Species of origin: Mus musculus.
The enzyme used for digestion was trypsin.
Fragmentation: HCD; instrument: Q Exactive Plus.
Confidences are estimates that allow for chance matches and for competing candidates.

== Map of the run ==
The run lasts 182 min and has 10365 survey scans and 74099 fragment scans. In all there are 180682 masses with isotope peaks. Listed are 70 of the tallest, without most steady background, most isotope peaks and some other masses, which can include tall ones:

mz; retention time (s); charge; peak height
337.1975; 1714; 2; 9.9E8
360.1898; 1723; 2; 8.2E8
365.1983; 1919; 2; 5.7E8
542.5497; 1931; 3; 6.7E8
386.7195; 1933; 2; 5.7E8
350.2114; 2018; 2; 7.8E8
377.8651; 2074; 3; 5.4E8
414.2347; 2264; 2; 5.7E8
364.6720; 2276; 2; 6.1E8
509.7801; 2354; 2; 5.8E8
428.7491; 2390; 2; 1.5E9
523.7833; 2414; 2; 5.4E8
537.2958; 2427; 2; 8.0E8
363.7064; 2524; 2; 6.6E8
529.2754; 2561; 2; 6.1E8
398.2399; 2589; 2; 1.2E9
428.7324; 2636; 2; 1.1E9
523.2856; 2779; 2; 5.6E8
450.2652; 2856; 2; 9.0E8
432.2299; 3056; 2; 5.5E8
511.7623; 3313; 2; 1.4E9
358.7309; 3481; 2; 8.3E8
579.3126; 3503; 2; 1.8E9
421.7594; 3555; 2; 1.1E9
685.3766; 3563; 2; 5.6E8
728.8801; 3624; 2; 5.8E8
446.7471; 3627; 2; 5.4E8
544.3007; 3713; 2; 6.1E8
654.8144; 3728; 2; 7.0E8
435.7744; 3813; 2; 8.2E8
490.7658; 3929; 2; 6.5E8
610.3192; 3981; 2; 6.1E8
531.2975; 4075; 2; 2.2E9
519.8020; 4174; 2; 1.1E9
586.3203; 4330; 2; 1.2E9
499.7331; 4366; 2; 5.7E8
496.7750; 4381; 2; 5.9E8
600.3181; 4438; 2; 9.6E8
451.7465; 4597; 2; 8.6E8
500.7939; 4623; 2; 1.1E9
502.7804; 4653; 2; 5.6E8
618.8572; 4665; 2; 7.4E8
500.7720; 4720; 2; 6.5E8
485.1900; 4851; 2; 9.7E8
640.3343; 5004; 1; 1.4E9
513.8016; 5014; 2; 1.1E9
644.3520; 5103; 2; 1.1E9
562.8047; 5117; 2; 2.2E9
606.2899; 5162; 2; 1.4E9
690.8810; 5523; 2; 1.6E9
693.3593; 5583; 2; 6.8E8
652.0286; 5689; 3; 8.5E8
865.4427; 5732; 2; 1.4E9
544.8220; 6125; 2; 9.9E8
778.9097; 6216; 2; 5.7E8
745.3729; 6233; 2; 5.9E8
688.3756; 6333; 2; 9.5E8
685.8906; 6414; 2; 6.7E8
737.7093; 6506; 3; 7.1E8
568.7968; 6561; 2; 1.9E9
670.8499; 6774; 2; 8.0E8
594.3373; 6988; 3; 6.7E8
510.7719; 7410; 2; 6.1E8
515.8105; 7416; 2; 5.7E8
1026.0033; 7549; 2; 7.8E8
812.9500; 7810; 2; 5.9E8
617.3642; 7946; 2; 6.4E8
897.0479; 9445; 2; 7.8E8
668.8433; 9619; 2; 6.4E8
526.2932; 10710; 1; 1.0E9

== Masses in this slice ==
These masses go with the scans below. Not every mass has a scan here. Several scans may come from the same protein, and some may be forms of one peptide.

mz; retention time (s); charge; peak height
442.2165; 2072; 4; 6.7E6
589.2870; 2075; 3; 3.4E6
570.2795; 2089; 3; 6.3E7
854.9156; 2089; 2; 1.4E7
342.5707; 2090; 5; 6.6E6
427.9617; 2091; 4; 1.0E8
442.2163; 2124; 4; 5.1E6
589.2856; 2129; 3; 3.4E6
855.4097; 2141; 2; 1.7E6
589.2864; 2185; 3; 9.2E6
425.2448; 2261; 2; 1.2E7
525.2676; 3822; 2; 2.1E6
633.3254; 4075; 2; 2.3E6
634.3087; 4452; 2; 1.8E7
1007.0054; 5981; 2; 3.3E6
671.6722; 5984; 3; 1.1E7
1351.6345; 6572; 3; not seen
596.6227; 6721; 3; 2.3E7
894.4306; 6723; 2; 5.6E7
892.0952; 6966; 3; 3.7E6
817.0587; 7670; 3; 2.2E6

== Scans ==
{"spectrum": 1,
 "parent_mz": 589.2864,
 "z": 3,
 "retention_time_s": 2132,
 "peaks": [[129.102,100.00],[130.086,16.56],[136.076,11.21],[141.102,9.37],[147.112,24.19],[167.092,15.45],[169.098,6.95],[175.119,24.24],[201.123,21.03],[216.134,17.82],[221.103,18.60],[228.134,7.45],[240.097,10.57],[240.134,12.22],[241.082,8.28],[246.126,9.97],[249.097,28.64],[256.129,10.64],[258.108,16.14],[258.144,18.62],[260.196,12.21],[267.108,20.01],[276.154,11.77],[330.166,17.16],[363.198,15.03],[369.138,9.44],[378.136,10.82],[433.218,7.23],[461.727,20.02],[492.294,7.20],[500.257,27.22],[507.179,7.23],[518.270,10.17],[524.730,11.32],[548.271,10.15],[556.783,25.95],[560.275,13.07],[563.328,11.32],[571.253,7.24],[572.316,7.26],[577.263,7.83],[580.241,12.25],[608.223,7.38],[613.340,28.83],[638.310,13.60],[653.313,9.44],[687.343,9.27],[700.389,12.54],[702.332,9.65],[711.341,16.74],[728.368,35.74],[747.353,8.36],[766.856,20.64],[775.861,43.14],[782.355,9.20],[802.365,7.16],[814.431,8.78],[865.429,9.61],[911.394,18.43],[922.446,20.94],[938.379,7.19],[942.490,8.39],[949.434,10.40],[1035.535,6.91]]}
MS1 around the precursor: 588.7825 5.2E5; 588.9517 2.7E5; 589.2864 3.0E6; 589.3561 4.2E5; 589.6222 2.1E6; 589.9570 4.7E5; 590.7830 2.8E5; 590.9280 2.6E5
ID: SKEEQELH[+57.0215]DIHSTR
ID confidence: 0.75
Ion assignments:
y1 175.12
b2 216.13
y3 363.20
y7²⁺ 461.73
y4 500.26
y8²⁺ 518.27
y13³⁺ 560.28
b9²⁺ 577.26
y5 613.34
y10-NH3²⁺ 638.31
b11²⁺ 702.33
y11²⁺ 711.34
y6 728.37
y12-H2O²⁺ 766.86
y12²⁺ 775.86
y7 922.45
y8 1035.54

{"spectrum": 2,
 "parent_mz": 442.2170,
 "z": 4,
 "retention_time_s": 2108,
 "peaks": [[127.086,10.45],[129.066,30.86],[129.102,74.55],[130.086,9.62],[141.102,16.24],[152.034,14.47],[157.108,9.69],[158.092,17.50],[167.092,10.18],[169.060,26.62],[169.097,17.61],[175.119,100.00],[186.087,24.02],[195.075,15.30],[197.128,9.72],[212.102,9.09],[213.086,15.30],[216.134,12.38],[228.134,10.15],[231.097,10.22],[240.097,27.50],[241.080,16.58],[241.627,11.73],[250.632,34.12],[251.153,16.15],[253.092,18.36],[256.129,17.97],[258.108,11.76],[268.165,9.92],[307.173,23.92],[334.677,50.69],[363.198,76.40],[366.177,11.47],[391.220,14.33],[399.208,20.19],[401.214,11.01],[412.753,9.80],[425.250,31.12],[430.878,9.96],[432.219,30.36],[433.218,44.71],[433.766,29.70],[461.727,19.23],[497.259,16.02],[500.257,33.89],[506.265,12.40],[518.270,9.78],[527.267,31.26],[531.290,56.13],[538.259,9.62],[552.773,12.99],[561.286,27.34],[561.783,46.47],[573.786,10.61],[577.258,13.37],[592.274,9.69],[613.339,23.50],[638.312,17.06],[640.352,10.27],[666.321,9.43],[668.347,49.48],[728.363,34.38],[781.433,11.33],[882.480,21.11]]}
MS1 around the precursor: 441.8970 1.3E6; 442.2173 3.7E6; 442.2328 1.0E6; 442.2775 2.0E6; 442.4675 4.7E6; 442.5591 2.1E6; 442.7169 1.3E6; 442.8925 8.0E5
ID: SKEEQELH[+57.0215]DIHSTR
ID confidence: 0.55
Alternatives: [+57.0215]-SKEEQELHDIHSTR 0.15
The peaks do not settle the modification site.
Ion assignments, taking the likeliest candidate:
y1-H2O 157.11
y1-NH3 158.09
y1 175.12
b2 216.13
y4-H2O²⁺ 241.63
y4²⁺ 250.63
y5²⁺ 307.17
y3 363.20
internal DIH 366.18
y7²⁺ 461.73
y4 500.26
y8²⁺ 518.27
y9-H2O²⁺ 573.79
b9²⁺ 577.26
y5 613.34
y10-NH3²⁺ 638.31
y6 728.36

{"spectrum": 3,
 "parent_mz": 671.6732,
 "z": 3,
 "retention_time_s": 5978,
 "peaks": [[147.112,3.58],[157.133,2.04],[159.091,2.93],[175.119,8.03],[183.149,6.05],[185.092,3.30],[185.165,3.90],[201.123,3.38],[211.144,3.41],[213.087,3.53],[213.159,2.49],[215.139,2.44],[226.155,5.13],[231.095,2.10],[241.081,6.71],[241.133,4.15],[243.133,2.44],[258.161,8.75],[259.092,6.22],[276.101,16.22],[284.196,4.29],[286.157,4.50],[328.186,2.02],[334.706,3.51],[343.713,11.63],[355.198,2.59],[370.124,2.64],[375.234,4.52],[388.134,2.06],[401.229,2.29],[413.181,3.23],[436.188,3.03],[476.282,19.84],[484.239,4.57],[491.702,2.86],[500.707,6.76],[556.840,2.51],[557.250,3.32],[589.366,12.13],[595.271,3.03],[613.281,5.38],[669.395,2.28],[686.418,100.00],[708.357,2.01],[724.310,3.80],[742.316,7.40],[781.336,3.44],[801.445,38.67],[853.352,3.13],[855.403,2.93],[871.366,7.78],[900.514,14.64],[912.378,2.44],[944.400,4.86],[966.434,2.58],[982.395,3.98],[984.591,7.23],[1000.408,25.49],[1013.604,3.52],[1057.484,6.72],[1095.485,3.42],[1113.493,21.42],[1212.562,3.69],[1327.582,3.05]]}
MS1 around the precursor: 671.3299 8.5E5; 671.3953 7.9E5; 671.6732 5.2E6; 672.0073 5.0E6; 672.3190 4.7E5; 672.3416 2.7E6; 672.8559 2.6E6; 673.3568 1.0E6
ID: PKEEEEEELVDPLTTVR
ID confidence: 0.99
Ion assignments:
y1 175.12
internal PL-CO 183.15
internal DP-CO 185.09
internal LV-CO 185.17
internal TV 201.12
internal PL 211.14
internal DP 213.09
internal LV 213.16
internal LT 215.14
b2 226.16
internal EE-CO 231.10
internal EE-H2O 241.08
internal EL 243.13
internal EE 259.09
internal LVD 328.19
y6-H2O²⁺ 334.71
y6²⁺ 343.71
b3 355.20
internal EEE-H2O 370.12
y3 375.23
internal EEE 388.13
y7²⁺ 401.23
b7²⁺ 436.19
y4 476.28
b4 484.24
b8-H2O²⁺ 491.70
b8²⁺ 500.71
b9²⁺ 557.25
y5 589.37
b5-H2O 595.27
b5 613.28
y6-NH3 669.40
y6 686.42
b6-H2O 724.31
y7 801.45
b7-H2O 853.35
b7 871.37
y8 900.51
b8-H2O 982.40
b8 1000.41
y9 1013.60
b9-H2O 1095.49
b9 1113.49
b10 1212.56
b11 1327.58

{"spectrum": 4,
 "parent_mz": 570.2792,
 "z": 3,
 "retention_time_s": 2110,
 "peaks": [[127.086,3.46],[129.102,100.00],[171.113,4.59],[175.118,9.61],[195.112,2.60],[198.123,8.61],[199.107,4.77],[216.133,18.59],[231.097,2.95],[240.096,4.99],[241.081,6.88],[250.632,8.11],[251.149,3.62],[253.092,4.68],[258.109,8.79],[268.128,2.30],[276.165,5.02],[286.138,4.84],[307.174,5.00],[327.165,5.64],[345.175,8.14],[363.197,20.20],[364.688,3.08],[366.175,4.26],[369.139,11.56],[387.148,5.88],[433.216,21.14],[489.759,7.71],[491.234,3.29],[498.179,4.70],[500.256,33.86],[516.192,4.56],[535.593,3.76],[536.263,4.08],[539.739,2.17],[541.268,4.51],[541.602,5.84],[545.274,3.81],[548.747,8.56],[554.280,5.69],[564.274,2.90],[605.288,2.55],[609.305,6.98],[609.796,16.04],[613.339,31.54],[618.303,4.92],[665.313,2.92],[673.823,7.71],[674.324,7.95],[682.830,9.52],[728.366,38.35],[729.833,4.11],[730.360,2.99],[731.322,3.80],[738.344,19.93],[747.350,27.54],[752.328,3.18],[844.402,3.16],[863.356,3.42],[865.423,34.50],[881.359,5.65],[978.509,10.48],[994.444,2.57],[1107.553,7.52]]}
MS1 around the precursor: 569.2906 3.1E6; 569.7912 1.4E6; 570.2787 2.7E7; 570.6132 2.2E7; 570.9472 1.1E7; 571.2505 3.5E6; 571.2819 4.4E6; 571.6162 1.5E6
ID: SKEEQELHDIHSTR
ID confidence: 0.99
Ion assignments:
y1 175.12
b2-H2O 198.12
b2-NH3 199.11
b2 216.13
internal EQ-H2O 240.10
y4²⁺ 250.63
internal LH 251.15
internal HD 253.09
internal EQ 258.11
y2 276.17
y5²⁺ 307.17
b3-H2O 327.17
b3 345.18
y3 363.20
y6²⁺ 364.69
internal LHD 366.18
internal EEQ-H2O 369.14
internal EEQ 387.15
y7²⁺ 433.22
y8²⁺ 489.76
b8²⁺ 491.23
y4 500.26
internal EEQE 516.19
b9-H2O²⁺ 539.74
y13³⁺ 541.27
y13³⁺+i 541.60
y9-H2O²⁺ 545.27
b9²⁺ 548.75
y9²⁺ 554.28
precursor-H2O³⁺ 564.27
b10²⁺ 605.29
y10-H2O²⁺ 609.31
y10-NH3²⁺ 609.80
y5 613.34
y10²⁺ 618.30
b11²⁺ 673.82
b11²⁺+i 674.32
y11²⁺ 682.83
y6 728.37
b6 731.32
y12-H2O²⁺ 738.34
y12²⁺ 747.35
b7 844.40
y7 865.42
y8 978.51
y9 1107.55

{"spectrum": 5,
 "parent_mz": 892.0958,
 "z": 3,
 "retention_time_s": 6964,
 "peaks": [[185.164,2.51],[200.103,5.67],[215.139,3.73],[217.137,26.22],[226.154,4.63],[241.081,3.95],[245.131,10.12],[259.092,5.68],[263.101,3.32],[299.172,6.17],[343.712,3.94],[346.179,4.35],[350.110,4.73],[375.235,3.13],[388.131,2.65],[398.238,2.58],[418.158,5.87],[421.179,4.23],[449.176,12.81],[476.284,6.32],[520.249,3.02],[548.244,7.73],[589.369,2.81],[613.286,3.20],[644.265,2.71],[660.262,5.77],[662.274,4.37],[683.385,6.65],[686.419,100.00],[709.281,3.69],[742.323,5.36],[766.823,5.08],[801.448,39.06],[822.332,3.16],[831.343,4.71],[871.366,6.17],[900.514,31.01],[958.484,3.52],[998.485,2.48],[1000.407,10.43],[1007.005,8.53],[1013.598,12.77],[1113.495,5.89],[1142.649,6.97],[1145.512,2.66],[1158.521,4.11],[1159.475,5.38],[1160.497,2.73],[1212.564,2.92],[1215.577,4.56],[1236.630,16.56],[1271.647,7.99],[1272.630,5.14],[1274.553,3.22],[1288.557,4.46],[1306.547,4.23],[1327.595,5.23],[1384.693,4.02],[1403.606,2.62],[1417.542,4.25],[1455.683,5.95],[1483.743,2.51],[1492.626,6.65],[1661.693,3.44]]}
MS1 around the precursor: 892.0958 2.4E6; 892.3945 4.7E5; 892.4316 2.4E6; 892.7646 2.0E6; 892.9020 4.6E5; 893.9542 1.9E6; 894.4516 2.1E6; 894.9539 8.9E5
Against scan 3, this peptide measures about 661.27 Da heavier. Recurring here: that scan's y3, y4, y5, y6, y6²⁺, y7, y8 and y9. Shifted by that mass, divided by the ion's charge: scan 3's b4 to 1145.51 (b11 here), b5 to 1274.55 (b12 here), b7²⁺ to 766.82 (b14²⁺ here), b8 to 1661.69 (b15 here), b8²⁺ to 831.34 (b15²⁺ here).
ID: MLTGSGDPKEEEEEELVDPLTTVR
ID confidence: 0.99
Ion assignments:
internal LT 215.14
a2 217.14
internal PK 226.15
internal EE-H2O 241.08
b2 245.13
internal EE 259.09
y6²⁺ 343.71
b3 346.18
y3 375.24
y4 476.28
y5 589.37
internal PKEEE 613.29
b7-H2O 644.27
b7 662.27
y6 686.42
internal PKEEEE 742.32
b14²⁺ 766.82
y7 801.45
b15-H2O²⁺ 822.33
b15²⁺ 831.34
y8 900.51
y16²⁺ 958.48
y17-NH3²⁺ 998.49
y17²⁺ 1007.01
y9 1013.60
y10 1142.65
b11 1145.51
y22²⁺ 1215.58
b12 1274.55
b13 1403.61
b15 1661.69

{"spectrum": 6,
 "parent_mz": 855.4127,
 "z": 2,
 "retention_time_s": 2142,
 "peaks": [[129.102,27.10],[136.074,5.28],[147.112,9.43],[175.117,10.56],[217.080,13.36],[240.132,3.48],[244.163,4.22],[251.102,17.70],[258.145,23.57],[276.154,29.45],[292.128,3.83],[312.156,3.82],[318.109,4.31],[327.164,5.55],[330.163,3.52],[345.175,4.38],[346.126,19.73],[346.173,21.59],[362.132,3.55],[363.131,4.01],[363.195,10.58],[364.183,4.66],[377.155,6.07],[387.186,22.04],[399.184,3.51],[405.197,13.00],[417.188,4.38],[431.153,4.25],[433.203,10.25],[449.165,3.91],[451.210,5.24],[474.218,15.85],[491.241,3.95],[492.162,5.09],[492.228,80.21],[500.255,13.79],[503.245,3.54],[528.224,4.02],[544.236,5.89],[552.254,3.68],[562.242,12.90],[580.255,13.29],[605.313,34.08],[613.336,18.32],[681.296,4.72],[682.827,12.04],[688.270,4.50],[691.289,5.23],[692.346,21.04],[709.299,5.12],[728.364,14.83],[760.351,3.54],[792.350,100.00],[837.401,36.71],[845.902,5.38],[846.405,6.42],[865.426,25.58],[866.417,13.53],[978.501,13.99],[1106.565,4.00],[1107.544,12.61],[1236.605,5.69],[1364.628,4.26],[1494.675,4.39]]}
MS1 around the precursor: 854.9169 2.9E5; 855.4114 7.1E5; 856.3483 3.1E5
ID: SKEEQELHDIHSTR via the M+1 peak
ID confidence: 0.70
Alternatives: SKEEQ[+0.9840]ELHDIHSTR 0.20
Either deamidation, or the instrument picked a heavier isotope.
Ion assignments, taking the likeliest candidate:
y1 175.12
b3-H2O 327.16
b3 345.18
y3-NH3 346.17
y3 363.20
internal KEE 387.19
b4 474.22
b8²⁺ 491.24
y4 500.26
y5 613.34
y11²⁺ 682.83
y6 728.36
precursor-H2O²⁺ 845.90
precursor-NH3²⁺ 846.41
y7 865.43
y8 978.50
y9 1107.54
y11 1364.63

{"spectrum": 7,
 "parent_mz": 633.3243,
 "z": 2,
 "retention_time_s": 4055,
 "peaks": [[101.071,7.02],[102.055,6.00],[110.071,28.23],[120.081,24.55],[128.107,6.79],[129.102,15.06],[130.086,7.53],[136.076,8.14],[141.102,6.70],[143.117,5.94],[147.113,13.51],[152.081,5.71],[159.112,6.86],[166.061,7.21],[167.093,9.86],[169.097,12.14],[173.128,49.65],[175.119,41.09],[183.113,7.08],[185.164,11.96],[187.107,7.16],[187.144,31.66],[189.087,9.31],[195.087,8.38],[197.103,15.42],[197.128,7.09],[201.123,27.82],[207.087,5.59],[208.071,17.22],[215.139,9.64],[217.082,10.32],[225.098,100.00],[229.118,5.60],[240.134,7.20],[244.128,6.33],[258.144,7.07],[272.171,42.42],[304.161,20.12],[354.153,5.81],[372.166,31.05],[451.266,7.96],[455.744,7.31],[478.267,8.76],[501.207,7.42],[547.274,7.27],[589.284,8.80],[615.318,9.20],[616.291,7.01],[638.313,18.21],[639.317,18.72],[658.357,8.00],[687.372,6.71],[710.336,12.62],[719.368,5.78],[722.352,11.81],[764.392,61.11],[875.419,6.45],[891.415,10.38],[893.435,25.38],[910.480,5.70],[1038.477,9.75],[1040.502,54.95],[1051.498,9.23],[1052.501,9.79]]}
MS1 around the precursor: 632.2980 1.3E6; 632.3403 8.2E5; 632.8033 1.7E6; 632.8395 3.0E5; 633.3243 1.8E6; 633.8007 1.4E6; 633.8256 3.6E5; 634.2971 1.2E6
ID: TLNNLYAEAEK
ID confidence: 0.90
Ion assignments:
imm. E 102.06
y1-H2O 129.10
y1-NH3 130.09
imm. Y 136.08
y1 147.11
a2 187.14
b2-H2O 197.13
b2 215.14
y2-H2O 258.14
y5 547.27
y6 710.34
b6 719.37
y9 1051.50
y9+i 1052.50

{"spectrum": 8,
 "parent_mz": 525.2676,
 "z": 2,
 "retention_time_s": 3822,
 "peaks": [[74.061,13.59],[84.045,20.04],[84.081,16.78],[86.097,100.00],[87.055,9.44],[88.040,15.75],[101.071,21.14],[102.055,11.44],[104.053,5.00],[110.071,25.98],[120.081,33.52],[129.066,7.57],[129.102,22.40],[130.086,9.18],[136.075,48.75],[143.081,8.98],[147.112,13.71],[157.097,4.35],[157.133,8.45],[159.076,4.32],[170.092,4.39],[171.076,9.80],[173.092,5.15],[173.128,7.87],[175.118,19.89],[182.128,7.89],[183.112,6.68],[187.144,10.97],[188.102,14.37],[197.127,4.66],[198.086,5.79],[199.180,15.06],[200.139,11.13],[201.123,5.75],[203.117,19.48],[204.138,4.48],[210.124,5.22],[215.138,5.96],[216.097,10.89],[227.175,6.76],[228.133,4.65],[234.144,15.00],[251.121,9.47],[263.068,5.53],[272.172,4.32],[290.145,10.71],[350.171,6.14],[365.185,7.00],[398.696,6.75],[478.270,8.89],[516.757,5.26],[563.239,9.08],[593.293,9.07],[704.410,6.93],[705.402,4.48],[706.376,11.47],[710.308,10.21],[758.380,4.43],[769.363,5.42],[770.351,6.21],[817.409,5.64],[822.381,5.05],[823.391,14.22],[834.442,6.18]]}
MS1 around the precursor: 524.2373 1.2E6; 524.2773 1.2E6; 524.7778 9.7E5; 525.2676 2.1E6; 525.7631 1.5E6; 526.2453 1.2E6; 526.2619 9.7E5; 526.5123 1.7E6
ID: NTQLDLMSK
ID confidence: 0.99
Ion assignments:
imm. T 74.06
imm. Q-NH3 84.05
imm. K-NH3 84.08
imm. L/I 86.10
a1 87.06
imm. D 88.04
imm. Q 101.07
imm. M 104.05
y1-H2O 129.10
y1-NH3 130.09
y1 147.11
a2 188.10
b2-H2O 198.09
b2 216.10
y2 234.14
y3 365.19
y4 478.27
precursor-NH3²⁺ 516.76
y5 593.29
y6 706.38
y7-NH3 817.41
y7 834.44

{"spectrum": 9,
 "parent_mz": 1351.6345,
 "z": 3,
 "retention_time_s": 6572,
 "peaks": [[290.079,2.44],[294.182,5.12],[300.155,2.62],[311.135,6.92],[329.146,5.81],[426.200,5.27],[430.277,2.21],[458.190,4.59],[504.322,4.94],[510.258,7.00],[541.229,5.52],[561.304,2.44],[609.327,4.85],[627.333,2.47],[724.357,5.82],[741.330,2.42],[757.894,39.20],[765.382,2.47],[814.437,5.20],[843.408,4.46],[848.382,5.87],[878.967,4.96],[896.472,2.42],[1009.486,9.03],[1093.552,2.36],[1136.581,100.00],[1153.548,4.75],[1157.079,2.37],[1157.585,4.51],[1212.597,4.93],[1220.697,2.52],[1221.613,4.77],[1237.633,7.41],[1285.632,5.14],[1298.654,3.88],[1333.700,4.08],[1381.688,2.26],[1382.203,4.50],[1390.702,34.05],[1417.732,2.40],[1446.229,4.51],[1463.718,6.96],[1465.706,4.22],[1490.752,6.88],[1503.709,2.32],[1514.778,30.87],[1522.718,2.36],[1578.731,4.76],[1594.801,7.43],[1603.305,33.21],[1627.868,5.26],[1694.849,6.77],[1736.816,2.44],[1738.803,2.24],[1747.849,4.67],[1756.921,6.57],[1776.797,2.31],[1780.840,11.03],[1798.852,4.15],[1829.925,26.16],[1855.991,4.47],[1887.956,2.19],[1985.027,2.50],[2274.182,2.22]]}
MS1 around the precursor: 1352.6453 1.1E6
ID: EAQETC[+57.0215]EPEAQPLEQGAAEEVELPGTEERPVLSSQSK
ID confidence: 0.90
Ion assignments:
internal C[+57.0215]E 290.08
b3-H2O 311.14
b3 329.15
internal PEAQ 426.20
b4 458.19
b5-H2O 541.23
y14²⁺ 757.89
y15²⁺ 814.44
y16²⁺ 878.97
y22²⁺ 1157.08
y22²⁺+i 1157.59
y23-NH3²⁺ 1212.60
y24²⁺ 1285.63
y26-H2O²⁺ 1381.69
y26-NH3²⁺ 1382.20
y26²⁺ 1390.70
y13 1417.73
y27-NH3²⁺ 1446.23
y14 1514.78
y30-NH3²⁺ 1594.80
y30²⁺ 1603.31
y15 1627.87
y32-H2O²⁺ 1738.80
y32²⁺ 1747.85
y16 1756.92
y17 1855.99
y18 1985.03

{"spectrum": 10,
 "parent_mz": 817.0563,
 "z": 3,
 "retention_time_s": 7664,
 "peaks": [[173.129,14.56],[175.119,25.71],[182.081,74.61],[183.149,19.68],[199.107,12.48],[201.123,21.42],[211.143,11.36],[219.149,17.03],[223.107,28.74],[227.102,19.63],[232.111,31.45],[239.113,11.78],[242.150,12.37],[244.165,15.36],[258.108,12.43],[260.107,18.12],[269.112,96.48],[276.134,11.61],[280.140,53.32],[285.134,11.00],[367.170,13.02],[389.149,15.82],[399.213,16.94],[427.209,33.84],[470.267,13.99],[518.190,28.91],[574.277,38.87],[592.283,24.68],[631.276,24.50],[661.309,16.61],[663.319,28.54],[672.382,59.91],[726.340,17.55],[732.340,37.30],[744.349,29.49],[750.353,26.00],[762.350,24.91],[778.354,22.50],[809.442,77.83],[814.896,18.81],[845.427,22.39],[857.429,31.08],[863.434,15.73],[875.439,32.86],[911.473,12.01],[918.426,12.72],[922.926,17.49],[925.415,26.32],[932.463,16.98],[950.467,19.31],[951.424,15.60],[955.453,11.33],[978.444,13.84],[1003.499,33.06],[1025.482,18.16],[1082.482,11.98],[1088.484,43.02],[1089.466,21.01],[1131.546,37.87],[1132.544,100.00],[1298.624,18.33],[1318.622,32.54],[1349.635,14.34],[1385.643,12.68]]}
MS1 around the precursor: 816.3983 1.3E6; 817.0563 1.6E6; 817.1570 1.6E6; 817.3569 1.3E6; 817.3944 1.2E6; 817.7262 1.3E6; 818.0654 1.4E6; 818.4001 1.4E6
ID: AAHFFSTLQEWPQTHQASISY
ID confidence: 0.99
Ion assignments:
y1 182.08
y2 269.11
b3 280.14
internal QTH 367.17
a4 399.21
b4 427.21
b5 574.28
internal PQTHQ 592.28
b6 661.31
internal PQTHQA 663.32
b7-H2O 744.35
b7 762.35
b8-H2O 857.43
b8 875.44
b16²⁺ 955.45
b9 1003.50
b18-H2O²⁺ 1025.48
y10 1131.55
b10 1132.54
b11 1318.62

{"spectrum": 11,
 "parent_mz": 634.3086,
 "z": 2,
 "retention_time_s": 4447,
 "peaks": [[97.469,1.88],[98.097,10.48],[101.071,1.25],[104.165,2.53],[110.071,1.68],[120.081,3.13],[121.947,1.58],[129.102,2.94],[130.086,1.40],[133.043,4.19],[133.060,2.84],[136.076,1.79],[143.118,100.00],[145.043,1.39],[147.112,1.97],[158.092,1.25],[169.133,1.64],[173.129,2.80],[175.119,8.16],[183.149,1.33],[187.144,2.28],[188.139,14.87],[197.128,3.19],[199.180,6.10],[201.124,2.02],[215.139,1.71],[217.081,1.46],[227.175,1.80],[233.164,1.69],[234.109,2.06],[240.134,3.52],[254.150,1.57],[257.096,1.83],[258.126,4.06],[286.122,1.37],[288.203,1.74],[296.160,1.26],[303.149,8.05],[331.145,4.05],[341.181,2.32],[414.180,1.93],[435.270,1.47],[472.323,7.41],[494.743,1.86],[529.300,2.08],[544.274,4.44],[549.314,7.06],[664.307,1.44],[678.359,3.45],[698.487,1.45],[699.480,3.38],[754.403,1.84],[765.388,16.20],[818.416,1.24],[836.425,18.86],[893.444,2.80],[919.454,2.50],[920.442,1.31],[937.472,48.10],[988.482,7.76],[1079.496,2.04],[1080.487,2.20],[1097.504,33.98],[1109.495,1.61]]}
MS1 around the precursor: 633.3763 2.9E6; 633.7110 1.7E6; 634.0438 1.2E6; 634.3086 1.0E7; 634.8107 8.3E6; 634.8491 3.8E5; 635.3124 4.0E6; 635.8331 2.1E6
ID: [+57.0215]-IC[+57.0215]TASENFLR
ID confidence: 0.70
Ion assignments:
imm. F 120.08
imm. C(cam) 133.04
a1 143.12
y1-NH3 158.09
y1 175.12
internal SE 217.08
y2 288.20
a2 303.15
b2 331.15
b3-H2O 414.18
y3 435.27
y4 549.31
y5 678.36
y6 765.39
y7-H2O 818.42
y7 836.43
y8-H2O 919.45
y8-NH3 920.44
y8 937.47
y9-H2O 1079.50
y9-NH3 1080.49
y9 1097.50

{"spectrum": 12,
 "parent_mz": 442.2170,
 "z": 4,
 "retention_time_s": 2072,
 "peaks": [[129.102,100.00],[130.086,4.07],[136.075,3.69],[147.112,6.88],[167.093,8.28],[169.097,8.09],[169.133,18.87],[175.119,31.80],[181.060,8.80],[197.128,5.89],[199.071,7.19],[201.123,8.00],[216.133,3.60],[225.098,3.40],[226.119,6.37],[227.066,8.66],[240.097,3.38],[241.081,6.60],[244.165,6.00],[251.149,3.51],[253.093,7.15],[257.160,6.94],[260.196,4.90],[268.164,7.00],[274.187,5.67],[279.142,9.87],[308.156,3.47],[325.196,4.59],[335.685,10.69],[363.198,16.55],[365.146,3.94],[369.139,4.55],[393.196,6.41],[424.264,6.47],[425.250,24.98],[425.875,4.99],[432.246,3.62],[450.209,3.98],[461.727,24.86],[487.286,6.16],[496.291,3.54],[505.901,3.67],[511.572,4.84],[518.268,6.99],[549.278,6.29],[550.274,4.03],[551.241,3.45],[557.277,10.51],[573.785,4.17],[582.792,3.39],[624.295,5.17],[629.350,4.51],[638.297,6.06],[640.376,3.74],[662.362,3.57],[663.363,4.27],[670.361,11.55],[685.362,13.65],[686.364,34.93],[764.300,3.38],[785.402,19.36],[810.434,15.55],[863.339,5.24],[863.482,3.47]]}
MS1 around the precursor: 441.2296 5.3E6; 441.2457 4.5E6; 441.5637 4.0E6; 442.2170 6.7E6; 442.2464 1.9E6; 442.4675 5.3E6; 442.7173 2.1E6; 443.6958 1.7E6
Against scan 4, the neutral mass is about 57.02 Da heavier. Recurring here: scan 4's b2, y1 and y3. Shifted by that mass, divided by the ion's charge: scan 4's y4 to 557.28, y4²⁺ to 279.14, y5 to 670.36, y5²⁺ to 335.69, y6²⁺ to 393.20.
ID: SKEEQELHDIH[+57.0215]STR
ID confidence: 0.90
Ion assignments:
y1 175.12
b2 216.13
y4²⁺ 279.14
y7³⁺ 308.16
y5²⁺ 335.69
y3 363.20
y6²⁺ 393.20
y7²⁺ 461.73
y8²⁺ 518.27
y4 557.28
y9-H2O²⁺ 573.79
y9²⁺ 582.79
y5 670.36

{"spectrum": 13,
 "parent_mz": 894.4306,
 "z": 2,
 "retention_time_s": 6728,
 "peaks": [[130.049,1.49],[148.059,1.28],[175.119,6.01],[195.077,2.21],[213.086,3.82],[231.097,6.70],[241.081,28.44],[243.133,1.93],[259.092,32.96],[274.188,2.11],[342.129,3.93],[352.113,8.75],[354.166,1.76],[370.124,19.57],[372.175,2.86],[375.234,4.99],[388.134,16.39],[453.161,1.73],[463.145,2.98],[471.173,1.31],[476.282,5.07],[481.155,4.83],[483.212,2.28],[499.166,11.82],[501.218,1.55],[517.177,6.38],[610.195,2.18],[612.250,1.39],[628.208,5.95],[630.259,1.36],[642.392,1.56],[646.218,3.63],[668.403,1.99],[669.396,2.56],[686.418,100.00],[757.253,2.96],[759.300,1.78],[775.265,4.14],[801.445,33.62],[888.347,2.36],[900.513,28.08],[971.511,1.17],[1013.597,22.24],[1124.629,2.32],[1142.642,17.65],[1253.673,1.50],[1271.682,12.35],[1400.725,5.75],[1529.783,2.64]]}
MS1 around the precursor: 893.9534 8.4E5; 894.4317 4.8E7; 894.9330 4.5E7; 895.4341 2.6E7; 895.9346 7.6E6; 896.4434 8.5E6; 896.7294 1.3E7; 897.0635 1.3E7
Against scan 3, the neutral mass is about 225.15 Da lighter. Recurring here: scan 3's y1, y3, y4, y6, y7, y8 and y9. Moved by the same mass: that scan's b4 to 259.09 (b2 here), b5 to 388.13 (b3 here), b7 to 646.22 (b5 here), b8 to 775.27 (b6 here), b9 to 888.35 (b7 here).
ID: EEEEEELVDPLTTVR
ID confidence: 0.99
Ion assignments:
y1 175.12
internal DP 213.09
a2 231.10
b2-H2O 241.08
internal EL 243.13
b2 259.09
y2 274.19
internal EEL-H2O 354.17
b3-H2O 370.12
internal EEL 372.18
y3 375.23
b3 388.13
y4 476.28
b4-H2O 499.17
internal EEEL 501.22
b4 517.18
b5-H2O 628.21
b5 646.22
y6-H2O 668.40
y6-NH3 669.40
y6 686.42
b6-H2O 757.25
b6 775.27
y7 801.45
b7 888.35
y8 900.51
y9 1013.60
y10-H2O 1124.63
y10 1142.64
y11-H2O 1253.67
y11 1271.68
y12 1400.73

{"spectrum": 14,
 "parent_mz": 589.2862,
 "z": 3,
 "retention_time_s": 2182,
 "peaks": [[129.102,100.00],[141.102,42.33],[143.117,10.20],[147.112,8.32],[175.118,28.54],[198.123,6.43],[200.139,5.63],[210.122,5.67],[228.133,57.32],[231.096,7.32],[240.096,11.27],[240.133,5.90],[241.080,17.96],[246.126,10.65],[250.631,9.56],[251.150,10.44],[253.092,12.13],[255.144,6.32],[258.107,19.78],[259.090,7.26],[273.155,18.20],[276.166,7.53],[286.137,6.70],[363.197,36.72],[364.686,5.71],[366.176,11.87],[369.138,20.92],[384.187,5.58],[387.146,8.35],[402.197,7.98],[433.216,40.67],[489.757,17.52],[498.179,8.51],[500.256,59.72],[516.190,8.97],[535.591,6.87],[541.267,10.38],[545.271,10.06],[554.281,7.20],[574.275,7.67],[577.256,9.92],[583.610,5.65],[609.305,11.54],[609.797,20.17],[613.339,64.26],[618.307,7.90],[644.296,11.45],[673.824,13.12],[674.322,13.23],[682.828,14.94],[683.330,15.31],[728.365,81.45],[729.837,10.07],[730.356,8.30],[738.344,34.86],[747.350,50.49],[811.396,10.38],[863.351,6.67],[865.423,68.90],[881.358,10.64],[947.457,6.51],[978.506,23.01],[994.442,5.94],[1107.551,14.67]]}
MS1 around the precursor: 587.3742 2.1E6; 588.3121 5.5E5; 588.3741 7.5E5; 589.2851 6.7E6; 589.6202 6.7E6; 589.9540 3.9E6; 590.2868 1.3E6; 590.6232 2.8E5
Against scan 4, this peptide measures about 57.02 Da heavier. Shared peaks include that scan's y8, y8²⁺, y9, y9²⁺, y10²⁺, y11²⁺, y12²⁺ and y13³⁺. Shifted by that mass, divided by the ion's charge: that scan's b2 to 273.16, b3 to 402.20, b9²⁺ to 577.26.
ID: [+57.0215]-SKEEQELHDIHSTR
ID confidence: 0.70
Alternatives: SK[+57.0215]EEQELHDIHSTR 0.15
The peaks do not settle the modification site.
Ion assignments, taking the likeliest candidate:
y1 175.12
internal EE-CO 231.10
internal EQ-H2O 240.10
internal EE-H2O 241.08
y4²⁺ 250.63
internal LH 251.15
internal HD 253.09
b2-H2O 255.14
internal EQ 258.11
internal EE 259.09
b2 273.16
y2 276.17
y3 363.20
y6²⁺ 364.69
internal LHD 366.18
internal EEQ-H2O 369.14
b3-H2O 384.19
internal EEQ 387.15
b3 402.20
y7²⁺ 433.22
y8²⁺ 489.76
y4 500.26
internal EEQE 516.19
y13³⁺ 541.27
y9-H2O²⁺ 545.27
y9²⁺ 554.28
b9²⁺ 577.26
precursor-NH3³⁺ 583.61
y10-H2O²⁺ 609.31
y10-NH3²⁺ 609.80
y5 613.34
y10²⁺ 618.31
y11-H2O²⁺ 673.82
y11-NH3²⁺ 674.32
y11²⁺ 682.83
y11²⁺+i 683.33
y6 728.37
y12-H2O²⁺ 738.34
y12²⁺ 747.35
y13²⁺ 811.40
y7 865.42
y8 978.51
y9 1107.55

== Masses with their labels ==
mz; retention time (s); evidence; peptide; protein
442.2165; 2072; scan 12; SKEEQELHDIH[+57.0215]STR; Gpm6a
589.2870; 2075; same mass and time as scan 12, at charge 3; SKEEQELHDIH[+57.0215]STR; Gpm6a
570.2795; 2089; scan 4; SKEEQELHDIHSTR; Gpm6a
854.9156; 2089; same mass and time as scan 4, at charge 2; SKEEQELHDIHSTR; Gpm6a
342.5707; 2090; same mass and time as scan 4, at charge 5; SKEEQELHDIHSTR; Gpm6a
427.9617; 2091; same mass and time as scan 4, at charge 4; SKEEQELHDIHSTR; Gpm6a
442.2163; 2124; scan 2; SKEEQELH[+57.0215]DIHSTR (uncertain); Gpm6a, if the peptide is right
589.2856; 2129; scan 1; SKEEQELH[+57.0215]DIHSTR (uncertain); Gpm6a, if the peptide is right
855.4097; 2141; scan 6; SKEEQELHDIHSTR via the M+1 peak (uncertain); Gpm6a
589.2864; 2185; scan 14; [+57.0215]-SKEEQELHDIHSTR (site uncertain); Gpm6a
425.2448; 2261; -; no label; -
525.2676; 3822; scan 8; NTQLDLMSK; Agk
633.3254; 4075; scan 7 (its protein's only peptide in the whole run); TLNNLYAEAEK; Golga7 (rests on one peptide)
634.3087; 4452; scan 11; [+57.0215]-IC[+57.0215]TASENFLR (uncertain); Gpm6a, if the peptide is right
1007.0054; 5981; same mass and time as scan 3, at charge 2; PKEEEEEELVDPLTTVR; Uqcrh
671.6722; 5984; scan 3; PKEEEEEELVDPLTTVR; Uqcrh
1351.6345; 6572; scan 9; EAQETC[+57.0215]EPEAQPLEQGAAEEVELPGTEERPVLSSQSK; Arhgap32
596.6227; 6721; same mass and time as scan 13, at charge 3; EEEEEELVDPLTTVR; Uqcrh
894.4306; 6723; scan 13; EEEEEELVDPLTTVR; Uqcrh
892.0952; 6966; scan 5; MLTGSGDPKEEEEEELVDPLTTVR; Uqcrh
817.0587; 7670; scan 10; AAHFFSTLQEWPQTHQASISY; Agk

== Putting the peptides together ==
- Scans 3, 5 and 13: 3 peptides of Cytochrome b-c1 complex subunit 6, mitochondrial (Uqcrh, P99028). These scans cover residues 9-32 of its 89 residues.
- Scans 8 and 10: 2 peptides of Acylglycerol kinase, mitochondrial (Agk, Q9ESW4). These scans cover residues 234-254 and 318-326 of its 421 residues.